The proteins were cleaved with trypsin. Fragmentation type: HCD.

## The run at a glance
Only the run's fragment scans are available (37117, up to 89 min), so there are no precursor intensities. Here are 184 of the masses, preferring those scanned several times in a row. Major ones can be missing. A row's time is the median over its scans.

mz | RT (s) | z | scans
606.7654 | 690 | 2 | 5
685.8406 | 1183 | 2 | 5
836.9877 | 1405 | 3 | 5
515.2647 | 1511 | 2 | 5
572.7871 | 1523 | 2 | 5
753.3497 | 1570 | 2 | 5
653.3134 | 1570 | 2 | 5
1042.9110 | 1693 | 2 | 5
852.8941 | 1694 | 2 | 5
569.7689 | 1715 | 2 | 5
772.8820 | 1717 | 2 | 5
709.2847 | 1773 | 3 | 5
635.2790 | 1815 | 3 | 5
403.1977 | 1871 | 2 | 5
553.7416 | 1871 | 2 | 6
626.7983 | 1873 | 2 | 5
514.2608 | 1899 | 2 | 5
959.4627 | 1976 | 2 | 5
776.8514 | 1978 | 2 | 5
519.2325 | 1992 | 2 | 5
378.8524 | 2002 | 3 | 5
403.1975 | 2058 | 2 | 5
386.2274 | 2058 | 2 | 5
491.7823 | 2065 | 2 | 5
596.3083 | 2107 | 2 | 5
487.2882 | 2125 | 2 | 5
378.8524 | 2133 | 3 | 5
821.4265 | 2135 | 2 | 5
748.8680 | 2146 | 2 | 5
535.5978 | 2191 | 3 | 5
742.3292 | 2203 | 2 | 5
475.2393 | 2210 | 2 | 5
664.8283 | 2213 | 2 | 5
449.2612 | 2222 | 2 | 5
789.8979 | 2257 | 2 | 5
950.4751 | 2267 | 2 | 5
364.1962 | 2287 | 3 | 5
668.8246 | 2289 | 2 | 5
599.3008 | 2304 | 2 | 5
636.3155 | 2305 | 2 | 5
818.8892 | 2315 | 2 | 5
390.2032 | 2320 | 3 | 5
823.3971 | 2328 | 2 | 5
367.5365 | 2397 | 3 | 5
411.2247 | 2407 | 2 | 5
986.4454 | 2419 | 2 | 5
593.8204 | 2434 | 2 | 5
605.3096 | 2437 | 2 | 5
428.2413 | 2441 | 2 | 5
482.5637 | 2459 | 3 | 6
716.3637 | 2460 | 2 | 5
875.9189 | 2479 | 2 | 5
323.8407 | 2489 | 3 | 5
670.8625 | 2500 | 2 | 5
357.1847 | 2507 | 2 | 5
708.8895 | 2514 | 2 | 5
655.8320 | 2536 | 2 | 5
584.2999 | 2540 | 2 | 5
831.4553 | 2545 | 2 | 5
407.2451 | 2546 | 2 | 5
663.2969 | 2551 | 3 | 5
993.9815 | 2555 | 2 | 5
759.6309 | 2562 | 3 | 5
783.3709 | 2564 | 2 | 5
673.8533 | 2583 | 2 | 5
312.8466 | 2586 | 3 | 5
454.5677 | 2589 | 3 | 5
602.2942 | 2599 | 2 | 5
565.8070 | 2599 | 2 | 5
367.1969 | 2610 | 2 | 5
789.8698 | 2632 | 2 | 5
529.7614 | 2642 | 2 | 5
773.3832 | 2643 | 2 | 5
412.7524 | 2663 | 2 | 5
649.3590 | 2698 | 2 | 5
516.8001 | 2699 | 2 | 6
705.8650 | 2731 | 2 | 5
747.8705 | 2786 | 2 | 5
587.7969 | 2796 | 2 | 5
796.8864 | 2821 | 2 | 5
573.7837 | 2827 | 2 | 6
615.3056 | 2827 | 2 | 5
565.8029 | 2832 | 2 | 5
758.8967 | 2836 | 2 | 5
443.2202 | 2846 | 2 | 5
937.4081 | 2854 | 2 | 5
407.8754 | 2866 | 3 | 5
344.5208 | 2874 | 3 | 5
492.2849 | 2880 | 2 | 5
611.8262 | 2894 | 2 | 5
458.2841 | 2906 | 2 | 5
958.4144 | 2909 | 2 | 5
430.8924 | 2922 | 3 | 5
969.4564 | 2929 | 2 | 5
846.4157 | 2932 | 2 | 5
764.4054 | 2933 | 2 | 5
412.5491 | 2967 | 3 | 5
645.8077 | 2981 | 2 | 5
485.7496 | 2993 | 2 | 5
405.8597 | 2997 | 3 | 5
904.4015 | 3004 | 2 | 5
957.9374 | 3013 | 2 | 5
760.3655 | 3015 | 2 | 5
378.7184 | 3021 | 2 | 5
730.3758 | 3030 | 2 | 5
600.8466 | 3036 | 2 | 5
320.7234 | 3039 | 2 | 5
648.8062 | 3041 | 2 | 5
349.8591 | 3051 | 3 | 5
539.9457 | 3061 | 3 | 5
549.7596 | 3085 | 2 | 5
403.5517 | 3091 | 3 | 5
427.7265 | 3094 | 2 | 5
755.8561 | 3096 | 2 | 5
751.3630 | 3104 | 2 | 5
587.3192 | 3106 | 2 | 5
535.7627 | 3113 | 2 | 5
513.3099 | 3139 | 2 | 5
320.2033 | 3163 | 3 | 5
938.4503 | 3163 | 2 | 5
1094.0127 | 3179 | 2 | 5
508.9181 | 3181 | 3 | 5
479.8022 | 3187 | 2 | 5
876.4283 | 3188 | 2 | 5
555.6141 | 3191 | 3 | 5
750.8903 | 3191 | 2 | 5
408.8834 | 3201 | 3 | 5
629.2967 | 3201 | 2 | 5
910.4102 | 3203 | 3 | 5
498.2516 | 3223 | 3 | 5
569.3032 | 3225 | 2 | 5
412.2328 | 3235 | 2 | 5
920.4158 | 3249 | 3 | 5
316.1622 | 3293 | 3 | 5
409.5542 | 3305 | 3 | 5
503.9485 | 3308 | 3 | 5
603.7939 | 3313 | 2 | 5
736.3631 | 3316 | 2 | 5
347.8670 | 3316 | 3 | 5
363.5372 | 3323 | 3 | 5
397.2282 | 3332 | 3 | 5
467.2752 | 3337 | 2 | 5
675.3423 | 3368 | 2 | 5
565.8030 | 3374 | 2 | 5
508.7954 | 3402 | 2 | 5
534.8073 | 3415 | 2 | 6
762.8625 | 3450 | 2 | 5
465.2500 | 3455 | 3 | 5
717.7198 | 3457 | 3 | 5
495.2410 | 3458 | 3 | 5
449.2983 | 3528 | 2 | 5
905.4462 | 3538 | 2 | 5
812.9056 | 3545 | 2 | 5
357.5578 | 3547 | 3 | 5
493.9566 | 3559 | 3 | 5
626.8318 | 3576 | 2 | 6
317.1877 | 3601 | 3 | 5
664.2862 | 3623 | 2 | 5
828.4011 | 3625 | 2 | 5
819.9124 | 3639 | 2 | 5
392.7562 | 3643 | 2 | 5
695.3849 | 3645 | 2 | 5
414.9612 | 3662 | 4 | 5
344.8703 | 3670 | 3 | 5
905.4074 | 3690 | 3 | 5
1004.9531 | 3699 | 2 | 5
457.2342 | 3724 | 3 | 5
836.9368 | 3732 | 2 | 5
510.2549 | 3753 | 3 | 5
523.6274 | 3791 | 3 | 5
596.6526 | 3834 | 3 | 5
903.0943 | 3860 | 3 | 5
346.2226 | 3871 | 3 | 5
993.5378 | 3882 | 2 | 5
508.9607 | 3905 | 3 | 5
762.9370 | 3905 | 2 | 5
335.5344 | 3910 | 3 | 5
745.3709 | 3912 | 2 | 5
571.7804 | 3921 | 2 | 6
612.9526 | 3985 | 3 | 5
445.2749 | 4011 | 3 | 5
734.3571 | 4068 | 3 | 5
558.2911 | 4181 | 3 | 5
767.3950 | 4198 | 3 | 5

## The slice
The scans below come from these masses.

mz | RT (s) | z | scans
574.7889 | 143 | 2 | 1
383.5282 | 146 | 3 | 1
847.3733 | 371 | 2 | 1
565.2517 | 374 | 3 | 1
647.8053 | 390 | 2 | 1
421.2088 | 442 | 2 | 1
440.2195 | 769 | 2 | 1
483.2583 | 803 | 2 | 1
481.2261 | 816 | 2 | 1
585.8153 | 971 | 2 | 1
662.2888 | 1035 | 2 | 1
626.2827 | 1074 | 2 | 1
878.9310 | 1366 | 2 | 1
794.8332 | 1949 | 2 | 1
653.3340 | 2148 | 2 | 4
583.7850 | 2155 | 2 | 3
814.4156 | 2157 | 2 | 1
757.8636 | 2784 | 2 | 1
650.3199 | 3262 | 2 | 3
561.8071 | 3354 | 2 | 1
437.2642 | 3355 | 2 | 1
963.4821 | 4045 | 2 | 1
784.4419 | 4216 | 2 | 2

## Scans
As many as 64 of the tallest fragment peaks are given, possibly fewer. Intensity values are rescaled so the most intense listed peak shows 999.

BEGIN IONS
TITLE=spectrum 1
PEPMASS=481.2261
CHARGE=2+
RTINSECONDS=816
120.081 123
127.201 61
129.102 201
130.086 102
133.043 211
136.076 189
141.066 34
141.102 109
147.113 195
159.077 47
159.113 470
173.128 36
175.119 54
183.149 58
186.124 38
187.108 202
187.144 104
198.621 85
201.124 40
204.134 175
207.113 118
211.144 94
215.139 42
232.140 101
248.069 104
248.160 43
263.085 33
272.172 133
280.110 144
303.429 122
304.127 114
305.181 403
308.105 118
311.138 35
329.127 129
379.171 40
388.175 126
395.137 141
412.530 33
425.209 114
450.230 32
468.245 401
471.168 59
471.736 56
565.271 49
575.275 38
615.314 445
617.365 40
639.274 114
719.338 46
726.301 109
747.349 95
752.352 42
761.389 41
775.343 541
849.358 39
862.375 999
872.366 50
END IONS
Hits: {"VSC[+57.0215]FYTGK": "confident"}
Peak assignments:
  862.38 y7+
  775.34 y6+
  159.11 a2+
  615.31 y5+
  305.18 y3+
  468.25 y4+
  133.04 immonium C(cam)
  187.11 b2+
  129.10 y1-H2O+
  147.11 y1+
  136.08 immonium Y
  204.13 y2+
  280.11 int C[+57.0215]F-CO
  395.14 int SC[+57.0215]F
  329.13 b3-H2O+
  388.18 y6++
  120.08 immonium F
  308.11 int C[+57.0215]F
  248.07 int SC[+57.0215]
  130.09 y1-NH3+
  471.17 int C[+57.0215]FY
  159.08 int TG
  379.17 y6-H2O++
  186.12 y2-H2O+
  311.14 int FY
  141.07 int TG-H2O
  450.23 y4-H2O+

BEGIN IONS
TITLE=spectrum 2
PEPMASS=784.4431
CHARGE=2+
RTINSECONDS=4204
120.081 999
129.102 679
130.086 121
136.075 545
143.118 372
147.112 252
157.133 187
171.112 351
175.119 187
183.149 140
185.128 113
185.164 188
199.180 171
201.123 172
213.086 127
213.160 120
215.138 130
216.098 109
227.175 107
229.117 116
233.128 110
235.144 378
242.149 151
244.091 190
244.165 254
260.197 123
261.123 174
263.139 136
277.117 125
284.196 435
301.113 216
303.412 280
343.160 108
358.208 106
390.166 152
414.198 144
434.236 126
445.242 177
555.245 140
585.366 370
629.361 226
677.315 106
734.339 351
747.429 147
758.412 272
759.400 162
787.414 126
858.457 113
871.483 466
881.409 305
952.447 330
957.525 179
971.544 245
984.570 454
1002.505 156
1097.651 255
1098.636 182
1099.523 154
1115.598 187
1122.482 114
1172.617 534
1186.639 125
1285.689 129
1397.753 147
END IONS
Hits: none found

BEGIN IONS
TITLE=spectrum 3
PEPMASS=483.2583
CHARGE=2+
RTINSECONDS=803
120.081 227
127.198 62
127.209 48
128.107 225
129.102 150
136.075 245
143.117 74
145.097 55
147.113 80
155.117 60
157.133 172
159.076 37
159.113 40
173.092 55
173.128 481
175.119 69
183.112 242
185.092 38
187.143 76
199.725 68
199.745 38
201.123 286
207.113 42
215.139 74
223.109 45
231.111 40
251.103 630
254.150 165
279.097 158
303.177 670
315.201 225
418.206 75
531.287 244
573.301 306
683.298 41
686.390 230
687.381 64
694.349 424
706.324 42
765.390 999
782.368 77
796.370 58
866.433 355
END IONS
Hits: {"TVAYIDQR": "fairly confident"}
Peak assignments:
  765.39 y6+
  303.18 y2+
  173.13 a2+
  694.35 y5+
  201.12 b2+
  136.08 immonium Y
  531.29 y4+
  183.11 b2-H2O+
  254.15 b3-H2O+
  418.21 y3+
  175.12 y1+

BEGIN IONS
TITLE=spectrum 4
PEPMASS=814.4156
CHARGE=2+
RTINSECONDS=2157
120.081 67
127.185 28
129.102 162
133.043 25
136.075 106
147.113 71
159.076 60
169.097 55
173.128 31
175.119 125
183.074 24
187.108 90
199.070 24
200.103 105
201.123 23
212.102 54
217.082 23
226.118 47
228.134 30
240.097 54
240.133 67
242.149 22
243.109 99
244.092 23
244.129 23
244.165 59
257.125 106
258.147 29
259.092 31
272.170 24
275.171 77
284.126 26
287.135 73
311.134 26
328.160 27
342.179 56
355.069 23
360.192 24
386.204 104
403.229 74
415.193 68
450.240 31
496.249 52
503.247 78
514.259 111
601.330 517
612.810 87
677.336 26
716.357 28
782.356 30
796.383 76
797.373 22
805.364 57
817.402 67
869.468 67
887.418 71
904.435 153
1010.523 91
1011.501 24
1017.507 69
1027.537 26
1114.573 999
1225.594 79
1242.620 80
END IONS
Hits: {"VSAQQPISTDPETVR": "confident"}
Peak assignments:
  1114.57 y10+
  601.33 y5+
  904.44 y8+
  175.12 y1+
  514.26 b5+
  257.13 int QQ
  200.10 int AQ
  386.20 b4+
  187.11 b2+
  612.81 y11-H2O++
  1242.62 y11+
  1225.59 y11-NH3+
  287.14 int SAQ
  887.42 y8-NH3+
  1017.51 y9+
  415.19 int SAQQ
  817.40 y7+
  240.13 b3-H2O+
  159.08 int SA
  169.10 b2-H2O+
  496.25 b5-H2O+
  226.12 int QP
  173.13 int IS-CO
  258.15 b3+
  716.36 y6+
  328.16 int AQQ
  677.34 y12-NH3++
  199.07 int TD-H2O
  201.12 int IS
  217.08 int TD

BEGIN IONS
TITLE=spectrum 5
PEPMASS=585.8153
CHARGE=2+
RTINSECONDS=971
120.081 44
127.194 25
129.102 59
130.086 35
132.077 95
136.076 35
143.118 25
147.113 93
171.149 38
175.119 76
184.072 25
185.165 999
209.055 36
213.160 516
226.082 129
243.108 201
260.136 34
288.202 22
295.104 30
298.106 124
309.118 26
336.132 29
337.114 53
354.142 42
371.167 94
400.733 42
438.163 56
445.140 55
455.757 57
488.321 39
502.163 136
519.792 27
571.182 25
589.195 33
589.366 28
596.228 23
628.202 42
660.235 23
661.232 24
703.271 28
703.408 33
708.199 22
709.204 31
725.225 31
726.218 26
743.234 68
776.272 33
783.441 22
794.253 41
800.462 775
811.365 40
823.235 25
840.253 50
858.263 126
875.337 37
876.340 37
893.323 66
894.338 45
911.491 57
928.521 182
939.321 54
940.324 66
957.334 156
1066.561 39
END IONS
Hits: {"NQQPNTSLLR": "confident"}
Peak assignments:
  800.46 y7+
  243.11 b2+
  928.52 y8+
  226.08 b2-NH3+
  371.17 b3+
  175.12 y1+
  455.76 y8-H2O++
  911.49 y8-NH3+
  400.73 y7++
  354.14 b3-NH3+
  488.32 y4+
  703.41 y6+
  589.37 y5+
  519.79 y9-H2O++
  783.44 y7-NH3+
  288.20 y2+

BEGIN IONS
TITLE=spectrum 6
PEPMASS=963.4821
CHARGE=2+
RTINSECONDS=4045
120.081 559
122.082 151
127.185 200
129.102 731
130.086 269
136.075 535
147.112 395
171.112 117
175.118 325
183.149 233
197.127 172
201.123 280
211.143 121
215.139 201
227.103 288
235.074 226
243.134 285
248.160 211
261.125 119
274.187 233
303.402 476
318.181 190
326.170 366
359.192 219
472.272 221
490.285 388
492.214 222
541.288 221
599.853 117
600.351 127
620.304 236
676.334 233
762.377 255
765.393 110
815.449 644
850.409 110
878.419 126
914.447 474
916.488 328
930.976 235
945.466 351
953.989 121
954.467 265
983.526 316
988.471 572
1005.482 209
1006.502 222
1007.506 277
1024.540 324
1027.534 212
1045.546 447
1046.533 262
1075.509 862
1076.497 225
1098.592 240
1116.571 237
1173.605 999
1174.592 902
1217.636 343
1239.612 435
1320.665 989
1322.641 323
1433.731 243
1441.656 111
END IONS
Hits: {"GLSSM[+15.9949]IFGAETPEVLETK selected as M+1": "confident"}
Peak assignments:
  1173.61 y11+
  1320.67 y12+
  129.10 y1-H2O+
  815.45 y7+
  120.08 immonium F
  1045.55 y9+
  147.11 y1+
  490.29 y4+
  326.17 int PEV
  945.47 b10-CH4SO+
  916.49 y8+
  130.09 y1-NH3+
  954.47 parent-NH3++
  1433.73 y13+
  1116.57 y10+
  930.98 parent-CH4SO++
  492.21 b5+
  472.27 y4-H2O+
  359.19 y3-H2O+
  1027.53 y9-H2O+
  248.16 y2+
  318.18 int IFG
  953.99 parent-H2O++
  171.11 b2+

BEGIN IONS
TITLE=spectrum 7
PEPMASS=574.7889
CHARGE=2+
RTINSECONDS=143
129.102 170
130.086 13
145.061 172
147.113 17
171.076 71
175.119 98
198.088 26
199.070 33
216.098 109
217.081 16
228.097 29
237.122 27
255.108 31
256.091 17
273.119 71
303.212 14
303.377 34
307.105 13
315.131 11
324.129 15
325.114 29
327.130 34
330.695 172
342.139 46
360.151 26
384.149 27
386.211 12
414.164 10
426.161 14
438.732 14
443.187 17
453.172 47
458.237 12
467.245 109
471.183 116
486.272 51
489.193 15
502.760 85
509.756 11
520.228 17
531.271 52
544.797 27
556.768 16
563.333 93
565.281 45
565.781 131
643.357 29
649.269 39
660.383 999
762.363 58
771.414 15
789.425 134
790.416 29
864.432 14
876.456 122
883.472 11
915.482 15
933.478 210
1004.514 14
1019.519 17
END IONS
Hits: {"SGAGSEPPYKR": "confident"}
Peak assignments:
  660.38 y5+
  933.48 y8+
  145.06 b2+
  330.70 y5++
  789.43 y6+
  565.78 parent-H2O++
  876.46 y7+
  471.18 b6-H2O+
  467.25 y8++
  216.10 b3+
  175.12 y1+
  563.33 y4+
  502.76 y9++
  273.12 b4+
  531.27 y10++
  486.27 int PPYK
  342.14 b5-H2O+
  199.07 int SE-H2O
  255.11 b4-H2O+
  643.36 y5-NH3+
  198.09 b3-H2O+
  360.15 b5+
  217.08 int SE
  489.19 b6+
  771.41 y6-H2O+
  1004.51 y9+
  438.73 y7++
  303.21 y2+
  386.21 y6-H2O++
  458.24 y8-H2O++

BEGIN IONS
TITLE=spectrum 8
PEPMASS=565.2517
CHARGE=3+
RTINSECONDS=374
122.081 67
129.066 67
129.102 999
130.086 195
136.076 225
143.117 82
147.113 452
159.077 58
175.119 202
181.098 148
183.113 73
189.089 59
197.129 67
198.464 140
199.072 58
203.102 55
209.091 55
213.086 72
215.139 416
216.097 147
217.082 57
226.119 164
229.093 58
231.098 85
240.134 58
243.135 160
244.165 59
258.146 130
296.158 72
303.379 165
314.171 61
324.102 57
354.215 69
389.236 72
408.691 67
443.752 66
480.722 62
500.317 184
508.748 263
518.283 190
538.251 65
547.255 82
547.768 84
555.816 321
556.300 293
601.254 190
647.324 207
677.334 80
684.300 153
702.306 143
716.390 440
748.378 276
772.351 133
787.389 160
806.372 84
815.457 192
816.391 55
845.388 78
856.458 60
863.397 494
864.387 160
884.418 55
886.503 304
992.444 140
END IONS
Hits: {"NKGEGDTEDTEELEK": "confident"}
Peak assignments:
  129.10 y1-H2O+
  863.40 y7+
  147.11 y1+
  748.38 y6+
  647.32 y5+
  130.09 y1-NH3+
  601.25 b6+
  518.28 y4+
  226.12 b2-NH3+
  684.30 b7-H2O+
  702.31 b7+
  992.44 y8+
  258.15 y2-H2O+
  547.26 y9++
  845.39 y7-H2O+
  389.24 y3+
  538.25 y9-H2O++

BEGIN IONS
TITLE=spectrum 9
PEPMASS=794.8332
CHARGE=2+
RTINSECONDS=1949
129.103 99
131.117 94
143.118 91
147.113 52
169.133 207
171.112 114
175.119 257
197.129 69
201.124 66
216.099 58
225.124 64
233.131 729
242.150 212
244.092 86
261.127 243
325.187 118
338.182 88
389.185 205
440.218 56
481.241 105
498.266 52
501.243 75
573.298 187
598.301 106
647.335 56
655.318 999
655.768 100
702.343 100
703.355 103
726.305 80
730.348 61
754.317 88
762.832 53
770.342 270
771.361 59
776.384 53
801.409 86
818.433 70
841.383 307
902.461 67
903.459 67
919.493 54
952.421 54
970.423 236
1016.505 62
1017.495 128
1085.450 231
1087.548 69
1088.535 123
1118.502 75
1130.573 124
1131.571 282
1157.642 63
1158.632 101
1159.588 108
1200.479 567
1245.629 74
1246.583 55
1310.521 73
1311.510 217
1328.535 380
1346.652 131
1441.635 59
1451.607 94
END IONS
Hits: {"M[+15.9949]LQDDEADGPYYR": "confident"}
Peak assignments:
  655.32 y5+
  233.13 a2+
  1200.48 y10+
  1328.54 y11+
  841.38 y7+
  770.34 y6+
  175.12 y1+
  261.13 b2+
  970.42 y8+
  1085.45 y9+
  1311.51 y11-NH3+
  242.15 int LQ
  389.19 b3+
  325.19 b3-CH4SO+
  598.30 y4+
  655.77 y11-H2O++
  338.18 y2+
  244.09 int QD
  501.24 y3+
  1310.52 y11-H2O+
  197.13 b2-CH4SO+
  216.10 int QD-CO
  952.42 y8-H2O+
  762.83 parent-CH4SO++

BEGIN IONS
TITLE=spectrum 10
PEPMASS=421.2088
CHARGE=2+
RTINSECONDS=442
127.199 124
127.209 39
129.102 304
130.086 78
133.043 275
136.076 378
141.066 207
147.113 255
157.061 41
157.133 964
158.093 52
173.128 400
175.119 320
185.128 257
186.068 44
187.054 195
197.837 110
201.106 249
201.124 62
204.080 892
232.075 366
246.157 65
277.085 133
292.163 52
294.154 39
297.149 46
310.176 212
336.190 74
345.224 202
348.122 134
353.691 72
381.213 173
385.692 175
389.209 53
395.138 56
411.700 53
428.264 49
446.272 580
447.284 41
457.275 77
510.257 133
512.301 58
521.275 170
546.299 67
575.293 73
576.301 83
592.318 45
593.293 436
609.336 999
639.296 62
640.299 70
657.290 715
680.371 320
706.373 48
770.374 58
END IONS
Hits: {"C[+57.0215]AYTVAR selected as M+1": "confident"}
Peak assignments:
  609.34 y5+
  204.08 a2+
  446.27 y4+
  173.13 int TV-CO
  136.08 immonium Y
  232.08 b2+
  175.12 y1+
  680.37 y6+
  133.04 a1+
  345.22 y3+
  246.16 y2+
  201.12 int TV
  395.14 b3+
  411.70 parent-H2O++
  158.09 y1-NH3+
  428.26 y4-H2O+

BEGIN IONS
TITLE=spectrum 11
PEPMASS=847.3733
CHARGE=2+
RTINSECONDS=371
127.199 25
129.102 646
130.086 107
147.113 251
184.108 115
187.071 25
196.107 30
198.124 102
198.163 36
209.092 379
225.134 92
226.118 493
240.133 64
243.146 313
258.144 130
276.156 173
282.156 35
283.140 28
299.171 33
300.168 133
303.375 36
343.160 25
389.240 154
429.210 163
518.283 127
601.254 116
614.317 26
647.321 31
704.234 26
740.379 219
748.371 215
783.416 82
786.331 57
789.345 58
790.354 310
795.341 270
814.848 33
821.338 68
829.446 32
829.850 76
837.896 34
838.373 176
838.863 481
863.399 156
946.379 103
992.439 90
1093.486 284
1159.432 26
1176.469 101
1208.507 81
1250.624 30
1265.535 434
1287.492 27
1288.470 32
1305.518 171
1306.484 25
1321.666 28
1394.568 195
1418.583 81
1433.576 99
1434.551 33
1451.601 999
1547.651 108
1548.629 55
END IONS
The same neutral mass as scan 8, in a different charge state and at about the same time. The peaks in common include that scan's b6+, y1+, y3+, y4+, y5+, y6+, y7+ and y8+.
Hits: {"NKGEGDTEDTEELEK": "confident"}
Peak assignments:
  1451.60 y13+
  129.10 y1-H2O+
  226.12 b2-NH3+
  838.86 parent-NH3++
  1265.54 y11+
  243.15 b2+
  790.35 y14++
  1093.49 y9+
  147.11 y1+
  748.37 y6+
  1394.57 y12+
  838.37 parent-H2O++
  276.16 y2+
  1305.52 b12+
  429.21 b4+
  863.40 y7+
  389.24 y3+
  300.17 b3+
  258.14 y2-H2O+
  518.28 y4+
  601.25 b6+
  1547.65 b14+
  130.09 y1-NH3+
  946.38 b9+
  1176.47 b11+
  1433.58 y13-H2O+
  225.13 b2-H2O+
  992.44 y8+
  1208.51 y10+
  1418.58 b13+
  282.16 b3-H2O+
  1288.47 b12-NH3+
  647.32 y5+
  283.14 b3-NH3+
  1287.49 b12-H2O+
  1159.43 b11-NH3+
  187.07 int GE

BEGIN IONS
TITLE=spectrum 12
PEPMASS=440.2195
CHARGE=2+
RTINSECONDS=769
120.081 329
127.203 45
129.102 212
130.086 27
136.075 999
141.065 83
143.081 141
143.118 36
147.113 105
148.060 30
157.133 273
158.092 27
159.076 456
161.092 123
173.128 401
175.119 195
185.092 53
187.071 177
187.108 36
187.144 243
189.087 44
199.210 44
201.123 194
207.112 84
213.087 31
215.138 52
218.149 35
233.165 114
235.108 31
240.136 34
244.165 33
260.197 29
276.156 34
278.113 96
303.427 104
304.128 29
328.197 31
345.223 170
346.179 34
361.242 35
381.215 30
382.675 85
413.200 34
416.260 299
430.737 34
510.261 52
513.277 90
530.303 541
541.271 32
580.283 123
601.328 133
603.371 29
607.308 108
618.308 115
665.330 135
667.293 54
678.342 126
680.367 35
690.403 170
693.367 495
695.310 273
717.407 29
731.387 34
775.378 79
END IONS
Hits: {"DAYNAGIR": "fairly confident"}
Peak assignments:
  136.08 immonium Y
  530.30 y5+
  693.37 y6+
  159.08 a2+
  416.26 y4+
  175.12 y1+
  187.07 b2+
  345.22 y3+
  278.11 int YN
  513.28 y5-NH3+
  207.11 int AY-CO
  235.11 int AY
  328.20 y3-NH3+
  158.09 y1-NH3+

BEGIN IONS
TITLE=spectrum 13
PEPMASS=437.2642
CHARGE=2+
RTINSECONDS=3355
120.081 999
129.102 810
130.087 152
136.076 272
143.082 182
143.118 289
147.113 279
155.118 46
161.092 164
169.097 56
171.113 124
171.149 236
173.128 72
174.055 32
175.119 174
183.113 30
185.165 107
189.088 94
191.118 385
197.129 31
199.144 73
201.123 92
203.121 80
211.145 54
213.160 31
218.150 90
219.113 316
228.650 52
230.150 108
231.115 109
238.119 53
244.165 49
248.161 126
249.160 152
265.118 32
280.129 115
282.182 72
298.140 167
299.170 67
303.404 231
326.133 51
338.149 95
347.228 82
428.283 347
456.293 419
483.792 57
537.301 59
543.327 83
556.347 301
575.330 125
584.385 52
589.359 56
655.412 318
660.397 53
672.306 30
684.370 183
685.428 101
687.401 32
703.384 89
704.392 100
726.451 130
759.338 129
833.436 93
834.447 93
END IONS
Hits: {"FAVGAPLAK": "confident"}
Peak assignments:
  120.08 immonium F
  129.10 y1-H2O+
  191.12 a2+
  428.28 y4+
  655.41 y7+
  219.11 b2+
  556.35 y6+
  147.11 y1+
  130.09 y1-NH3+
  726.45 y8+
  201.12 y2-NH3+
  218.15 y2+
  282.18 int APL
  299.17 int AVGA

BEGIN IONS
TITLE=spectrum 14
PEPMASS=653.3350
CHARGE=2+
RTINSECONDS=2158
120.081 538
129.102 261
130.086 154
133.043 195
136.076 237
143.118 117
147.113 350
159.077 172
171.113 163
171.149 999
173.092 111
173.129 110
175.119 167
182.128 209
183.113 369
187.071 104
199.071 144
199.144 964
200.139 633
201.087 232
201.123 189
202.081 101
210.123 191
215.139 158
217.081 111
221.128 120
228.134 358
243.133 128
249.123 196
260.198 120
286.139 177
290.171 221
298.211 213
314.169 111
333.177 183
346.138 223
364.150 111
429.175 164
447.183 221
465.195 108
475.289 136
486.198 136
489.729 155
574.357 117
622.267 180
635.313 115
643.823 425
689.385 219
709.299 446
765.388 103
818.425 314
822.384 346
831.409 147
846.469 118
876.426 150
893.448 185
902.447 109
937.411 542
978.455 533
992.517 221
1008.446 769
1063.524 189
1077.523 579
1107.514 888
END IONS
Hits: {"VVVADLSSSDGEK": "fairly confident"}
Peak assignments:
  171.15 a2+
  199.14 b2+
  1107.51 y11+
  1008.45 y10+
  937.41 y9+
  709.30 y7+
  147.11 y1+
  822.38 y8+
  129.10 y1-H2O+
  298.21 b3+
  333.18 y3+
  622.27 y6+
  286.14 int VAD
  130.09 y1-NH3+

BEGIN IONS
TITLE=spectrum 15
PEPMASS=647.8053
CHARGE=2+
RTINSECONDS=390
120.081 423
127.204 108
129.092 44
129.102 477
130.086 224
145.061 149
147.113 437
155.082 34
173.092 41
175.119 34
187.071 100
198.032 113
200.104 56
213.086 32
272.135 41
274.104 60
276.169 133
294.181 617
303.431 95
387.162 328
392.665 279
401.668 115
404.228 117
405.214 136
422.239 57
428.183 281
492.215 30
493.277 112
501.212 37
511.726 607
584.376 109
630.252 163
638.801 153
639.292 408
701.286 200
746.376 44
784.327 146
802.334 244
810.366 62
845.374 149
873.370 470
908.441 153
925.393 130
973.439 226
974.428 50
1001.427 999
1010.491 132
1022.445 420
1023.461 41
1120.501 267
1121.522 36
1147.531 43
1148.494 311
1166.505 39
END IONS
Hits: {"RDDGGEATAQFK": "confident"}
Peak assignments:
  1001.43 b10+
  294.18 y2+
  129.10 y1-H2O+
  873.37 b9+
  147.11 y1+
  120.08 immonium F
  639.29 parent-NH3++
  387.16 b3+
  1148.49 b11+
  428.18 b9-H2O++
  392.67 b8-H2O++
  1120.50 y11-H2O+
  802.33 b8+
  973.44 a10+
  130.09 y1-NH3+
  701.29 b7+
  630.25 b6+
  908.44 y9+
  638.80 parent-H2O++
  845.37 a9+
  784.33 b8-H2O+
  405.21 y3-NH3+
  276.17 y2-H2O+
  404.23 y3-H2O+
  401.67 b8++
  493.28 y4+
  187.07 int GE
  422.24 y3+
  200.10 int AQ
  173.09 int AT
  272.14 b2+
  1023.46 y10+
  155.08 int AT-H2O
  492.22 b10-H2O++

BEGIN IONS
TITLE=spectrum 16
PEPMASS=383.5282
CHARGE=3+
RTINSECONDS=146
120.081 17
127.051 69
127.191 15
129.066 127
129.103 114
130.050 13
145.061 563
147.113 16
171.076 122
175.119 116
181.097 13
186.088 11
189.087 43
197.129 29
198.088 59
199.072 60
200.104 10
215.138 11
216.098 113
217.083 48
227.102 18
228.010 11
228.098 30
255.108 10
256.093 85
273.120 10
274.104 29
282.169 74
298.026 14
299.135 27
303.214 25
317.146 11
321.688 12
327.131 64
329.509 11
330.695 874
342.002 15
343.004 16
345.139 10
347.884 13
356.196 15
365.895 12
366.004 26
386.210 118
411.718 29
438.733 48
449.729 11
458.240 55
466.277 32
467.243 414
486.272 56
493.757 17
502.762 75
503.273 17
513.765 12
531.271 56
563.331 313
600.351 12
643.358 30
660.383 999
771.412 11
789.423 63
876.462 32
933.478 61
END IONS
Same neutral mass as scan 7, at another charge and at about the same time. The peaks in common include that scan's y5++, y6+, y7+, y7++, y8+, y8++, y9++ and y10++.
Hits: {"SGAGSEPPYKR": "confident"}
Peak assignments:
  660.38 y5+
  330.70 y5++
  145.06 b2+
  467.24 y8++
  563.33 y4+
  129.07 int GA
  386.21 y6-H2O++
  175.12 y1+
  216.10 b3+
  256.09 int GSE-H2O
  502.76 y9++
  282.17 y4++
  127.05 b2-H2O+
  789.42 y6+
  933.48 y8+
  199.07 int SE-H2O
  198.09 b3-H2O+
  486.27 int PPYK
  531.27 y10++
  458.24 y8-H2O++
  438.73 y7++
  217.08 int SE
  189.09 int SE-CO
  876.46 y7+
  466.28 y3+
  643.36 y5-NH3+
  274.10 int GSE
  303.21 y2+
  227.10 int EP
  493.76 y9-H2O++
  186.09 int GAG
  771.41 y6-H2O+
  273.12 b4+
  255.11 b4-H2O+
  345.14 int AGSE

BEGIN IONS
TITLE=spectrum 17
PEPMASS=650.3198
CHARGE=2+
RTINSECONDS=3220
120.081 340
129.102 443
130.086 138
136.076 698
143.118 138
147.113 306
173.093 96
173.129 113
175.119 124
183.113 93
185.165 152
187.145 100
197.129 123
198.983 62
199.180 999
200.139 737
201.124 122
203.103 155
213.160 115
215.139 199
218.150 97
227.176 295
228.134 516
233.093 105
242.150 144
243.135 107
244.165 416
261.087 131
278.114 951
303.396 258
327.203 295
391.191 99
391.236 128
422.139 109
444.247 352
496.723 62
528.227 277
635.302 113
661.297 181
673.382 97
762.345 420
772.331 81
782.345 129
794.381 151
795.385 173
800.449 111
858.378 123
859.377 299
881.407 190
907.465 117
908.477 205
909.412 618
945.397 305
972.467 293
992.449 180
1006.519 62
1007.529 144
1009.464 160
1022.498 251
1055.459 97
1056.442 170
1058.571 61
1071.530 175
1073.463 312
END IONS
Hits: {"LIQYM[+15.9949]DEFPK": "confident"}
Peak assignments:
  199.18 a2+
  136.08 immonium Y
  909.41 b7+
  129.10 y1-H2O+
  762.35 b6-H2O+
  244.17 y2+
  120.08 immonium F
  1073.46 y8+
  147.11 y1+
  945.40 y7+
  227.18 b2+
  528.23 y8-H2O++
  881.41 a7+
  1056.44 y8-NH3+
  1009.46 y8-CH4SO+
  130.09 y1-NH3+
  782.35 y6+
  391.24 y3+
  635.30 y5+
  1055.46 y8-H2O+

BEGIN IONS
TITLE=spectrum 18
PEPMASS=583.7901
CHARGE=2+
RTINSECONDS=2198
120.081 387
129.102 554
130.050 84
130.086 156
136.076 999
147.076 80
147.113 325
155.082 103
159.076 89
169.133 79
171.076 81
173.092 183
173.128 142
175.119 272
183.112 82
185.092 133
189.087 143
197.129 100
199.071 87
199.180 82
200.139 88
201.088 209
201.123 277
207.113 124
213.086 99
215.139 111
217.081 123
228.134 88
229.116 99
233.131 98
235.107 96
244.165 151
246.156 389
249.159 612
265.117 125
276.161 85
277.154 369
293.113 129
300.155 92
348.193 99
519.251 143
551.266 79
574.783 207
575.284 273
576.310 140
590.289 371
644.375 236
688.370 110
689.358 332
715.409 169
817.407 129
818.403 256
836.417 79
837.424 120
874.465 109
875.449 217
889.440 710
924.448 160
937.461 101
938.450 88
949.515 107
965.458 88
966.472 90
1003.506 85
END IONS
Hits: none found

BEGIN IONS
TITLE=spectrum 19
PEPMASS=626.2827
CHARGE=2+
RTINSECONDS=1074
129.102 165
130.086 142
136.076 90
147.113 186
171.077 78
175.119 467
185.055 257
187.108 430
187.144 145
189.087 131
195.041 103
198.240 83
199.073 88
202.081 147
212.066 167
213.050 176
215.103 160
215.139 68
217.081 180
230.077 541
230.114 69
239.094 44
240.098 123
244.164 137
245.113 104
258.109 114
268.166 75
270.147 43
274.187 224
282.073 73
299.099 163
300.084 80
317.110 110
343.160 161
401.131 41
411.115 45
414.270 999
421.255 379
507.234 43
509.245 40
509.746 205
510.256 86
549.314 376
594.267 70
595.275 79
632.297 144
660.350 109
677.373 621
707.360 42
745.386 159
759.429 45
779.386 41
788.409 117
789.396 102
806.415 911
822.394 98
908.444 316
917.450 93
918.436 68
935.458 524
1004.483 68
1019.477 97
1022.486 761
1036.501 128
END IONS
Hits: {"DNSEEQQFVR": "confident"}
Peak assignments:
  806.42 y6+
  1022.49 y8+
  677.37 y5+
  230.08 b2+
  935.46 y7+
  175.12 y1+
  421.26 y3+
  549.31 y4+
  274.19 y2+
  217.08 int SE
  213.05 b2-NH3+
  212.07 b2-H2O+
  299.10 b3-H2O+
  202.08 a2+
  189.09 int SE-CO
  240.10 int EQ-H2O
  788.41 y6-H2O+
  258.11 int EQ
  317.11 b3+
  660.35 y5-NH3+
  789.40 y6-NH3+
  917.45 y7-H2O+
  199.07 int SE-H2O
  300.08 b3-NH3+
  230.11 int EQ-CO
  918.44 y7-NH3+
  1004.48 y8-H2O+

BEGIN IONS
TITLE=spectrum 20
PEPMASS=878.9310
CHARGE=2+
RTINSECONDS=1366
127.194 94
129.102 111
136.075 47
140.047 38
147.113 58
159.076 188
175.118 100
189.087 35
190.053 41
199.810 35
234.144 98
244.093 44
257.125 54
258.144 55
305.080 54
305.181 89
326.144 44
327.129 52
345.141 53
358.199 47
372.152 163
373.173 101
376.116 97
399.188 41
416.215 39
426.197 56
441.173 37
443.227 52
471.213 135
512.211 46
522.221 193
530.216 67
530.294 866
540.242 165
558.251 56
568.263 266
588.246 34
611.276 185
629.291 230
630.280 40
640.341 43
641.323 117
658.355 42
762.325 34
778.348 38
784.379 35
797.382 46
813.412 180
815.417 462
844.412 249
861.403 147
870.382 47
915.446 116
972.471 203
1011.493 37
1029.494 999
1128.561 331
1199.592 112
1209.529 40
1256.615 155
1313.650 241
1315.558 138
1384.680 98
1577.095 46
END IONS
Hits: {"SAVDAGGAVGGAGEQPQASK": "confident"}
Peak assignments:
  1029.49 y11+
  530.29 y5+
  1128.56 y12+
  844.41 y8+
  1313.65 y15+
  629.29 b8+
  972.47 y10+
  159.08 b2+
  611.28 b8-H2O+
  540.24 b7-H2O+
  1256.62 y14+
  641.32 y6-NH3+
  915.45 y9+
  1199.59 y13+
  129.10 y1-H2O+
  373.17 b4+
  1384.68 y16+
  234.14 y2+
  305.18 y3+
  147.11 y1+
  426.20 b5-H2O+
  558.25 b7+
  258.14 b3+
  257.13 int AGGA
  244.09 int DAG
  640.34 y6-H2O+
  658.36 y6+
  1209.53 b15-H2O+
  416.22 y4-NH3+
  1011.49 y11-H2O+

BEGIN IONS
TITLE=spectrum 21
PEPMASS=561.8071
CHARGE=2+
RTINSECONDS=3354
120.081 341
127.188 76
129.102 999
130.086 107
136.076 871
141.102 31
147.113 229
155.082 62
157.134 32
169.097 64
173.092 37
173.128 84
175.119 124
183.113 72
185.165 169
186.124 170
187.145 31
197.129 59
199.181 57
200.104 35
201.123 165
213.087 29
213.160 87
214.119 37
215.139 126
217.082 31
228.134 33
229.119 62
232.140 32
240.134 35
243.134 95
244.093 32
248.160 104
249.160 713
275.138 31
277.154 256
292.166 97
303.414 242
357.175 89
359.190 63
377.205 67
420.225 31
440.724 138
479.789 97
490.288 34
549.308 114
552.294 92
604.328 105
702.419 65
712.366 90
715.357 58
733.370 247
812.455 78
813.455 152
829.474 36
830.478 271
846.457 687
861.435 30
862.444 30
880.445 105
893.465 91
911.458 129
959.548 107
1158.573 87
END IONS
Hits: {"YLIENLETK": "confident"}
Peak assignments:
  129.10 y1-H2O+
  136.08 immonium Y
  249.16 a2+
  846.46 y7+
  277.15 b2+
  733.37 y6+
  147.11 y1+
  215.14 int IE-CO
  959.55 y8+
  130.09 y1-NH3+
  604.33 y5+
  248.16 y2+
  243.13 int IE
  357.18 int IEN
  377.21 y3+
  359.19 y3-H2O+
  715.36 y6-H2O+
  490.29 y4+
  228.13 int NL
  244.09 int EN

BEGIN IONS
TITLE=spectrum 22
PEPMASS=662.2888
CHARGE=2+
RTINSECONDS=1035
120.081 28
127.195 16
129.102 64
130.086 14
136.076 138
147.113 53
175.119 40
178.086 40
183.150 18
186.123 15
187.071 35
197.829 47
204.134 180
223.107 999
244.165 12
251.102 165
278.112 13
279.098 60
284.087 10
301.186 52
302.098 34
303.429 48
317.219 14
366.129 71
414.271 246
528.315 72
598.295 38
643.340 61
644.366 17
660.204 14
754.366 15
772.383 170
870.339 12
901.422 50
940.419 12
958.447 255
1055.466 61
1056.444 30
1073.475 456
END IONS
Hits: {"SYDGEEDNPIGK": "confident"}
Peak assignments:
  223.11 a2+
  1073.48 y10+
  958.45 y9+
  414.27 y4+
  204.13 y2+
  772.38 y7+
  251.10 b2+
  136.08 immonium Y
  528.32 y5+
  366.13 b3+
  129.10 y1-H2O+
  643.34 y6+
  1055.47 y10-H2O+
  279.10 int YD
  147.11 y1+
  901.42 y8+
  187.07 int GE
  302.10 int DGE
  1056.44 y10-NH3+
  186.12 y2-H2O+
  754.37 y7-H2O+
  130.09 y1-NH3+
  317.22 y3+
  284.09 int DGE-H2O

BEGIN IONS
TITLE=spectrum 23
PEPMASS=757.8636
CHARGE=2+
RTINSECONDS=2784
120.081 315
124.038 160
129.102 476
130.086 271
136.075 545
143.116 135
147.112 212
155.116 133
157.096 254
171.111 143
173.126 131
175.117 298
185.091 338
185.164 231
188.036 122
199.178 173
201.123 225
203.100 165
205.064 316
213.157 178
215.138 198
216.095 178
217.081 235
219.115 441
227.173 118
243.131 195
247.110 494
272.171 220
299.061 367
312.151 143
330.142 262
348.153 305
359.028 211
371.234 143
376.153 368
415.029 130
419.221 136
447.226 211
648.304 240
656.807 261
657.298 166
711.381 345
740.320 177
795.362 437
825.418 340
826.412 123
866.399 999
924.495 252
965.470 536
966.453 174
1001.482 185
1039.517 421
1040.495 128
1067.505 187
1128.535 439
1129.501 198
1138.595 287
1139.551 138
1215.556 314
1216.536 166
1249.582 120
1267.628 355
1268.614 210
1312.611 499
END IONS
Hits: {"M[+15.9949]VEVDVNPQDVPR selected as M+1": "leaning"}
Peak assignments:
  247.11 b2+
  219.12 a2+
  1039.52 y9+
  376.15 b3+
  1267.63 y11+
  711.38 y6+
  825.42 y7+
  348.15 a3+
  175.12 y1+
  1138.60 y10+
  924.50 y8+
  272.17 y2+
  371.23 y3+

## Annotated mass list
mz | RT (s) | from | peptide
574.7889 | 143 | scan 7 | SGAGSEPPYKR
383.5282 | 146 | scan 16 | SGAGSEPPYKR
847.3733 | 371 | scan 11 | NKGEGDTEDTEELEK
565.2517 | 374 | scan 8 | NKGEGDTEDTEELEK
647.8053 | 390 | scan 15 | RDDGGEATAQFK
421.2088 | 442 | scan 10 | C[+57.0215]AYTVAR selected as M+1
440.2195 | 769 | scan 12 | DAYNAGIR
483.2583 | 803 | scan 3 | TVAYIDQR
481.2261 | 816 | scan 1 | VSC[+57.0215]FYTGK
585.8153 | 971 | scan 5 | NQQPNTSLLR
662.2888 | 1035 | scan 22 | SYDGEEDNPIGK
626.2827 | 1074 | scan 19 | DNSEEQQFVR
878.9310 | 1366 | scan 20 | SAVDAGGAVGGAGEQPQASK
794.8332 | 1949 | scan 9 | M[+15.9949]LQDDEADGPYYR
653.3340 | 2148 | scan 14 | VVVADLSSSDGEK
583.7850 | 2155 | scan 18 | not assigned
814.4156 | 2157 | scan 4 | VSAQQPISTDPETVR
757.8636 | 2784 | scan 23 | M[+15.9949]VEVDVNPQDVPR selected as M+1 (uncertain)
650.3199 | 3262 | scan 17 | LIQYM[+15.9949]DEFPK
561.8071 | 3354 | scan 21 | YLIENLETK
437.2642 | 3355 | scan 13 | FAVGAPLAK
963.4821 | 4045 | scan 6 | GLSSM[+15.9949]IFGAETPEVLETK selected as M+1
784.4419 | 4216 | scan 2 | not assigned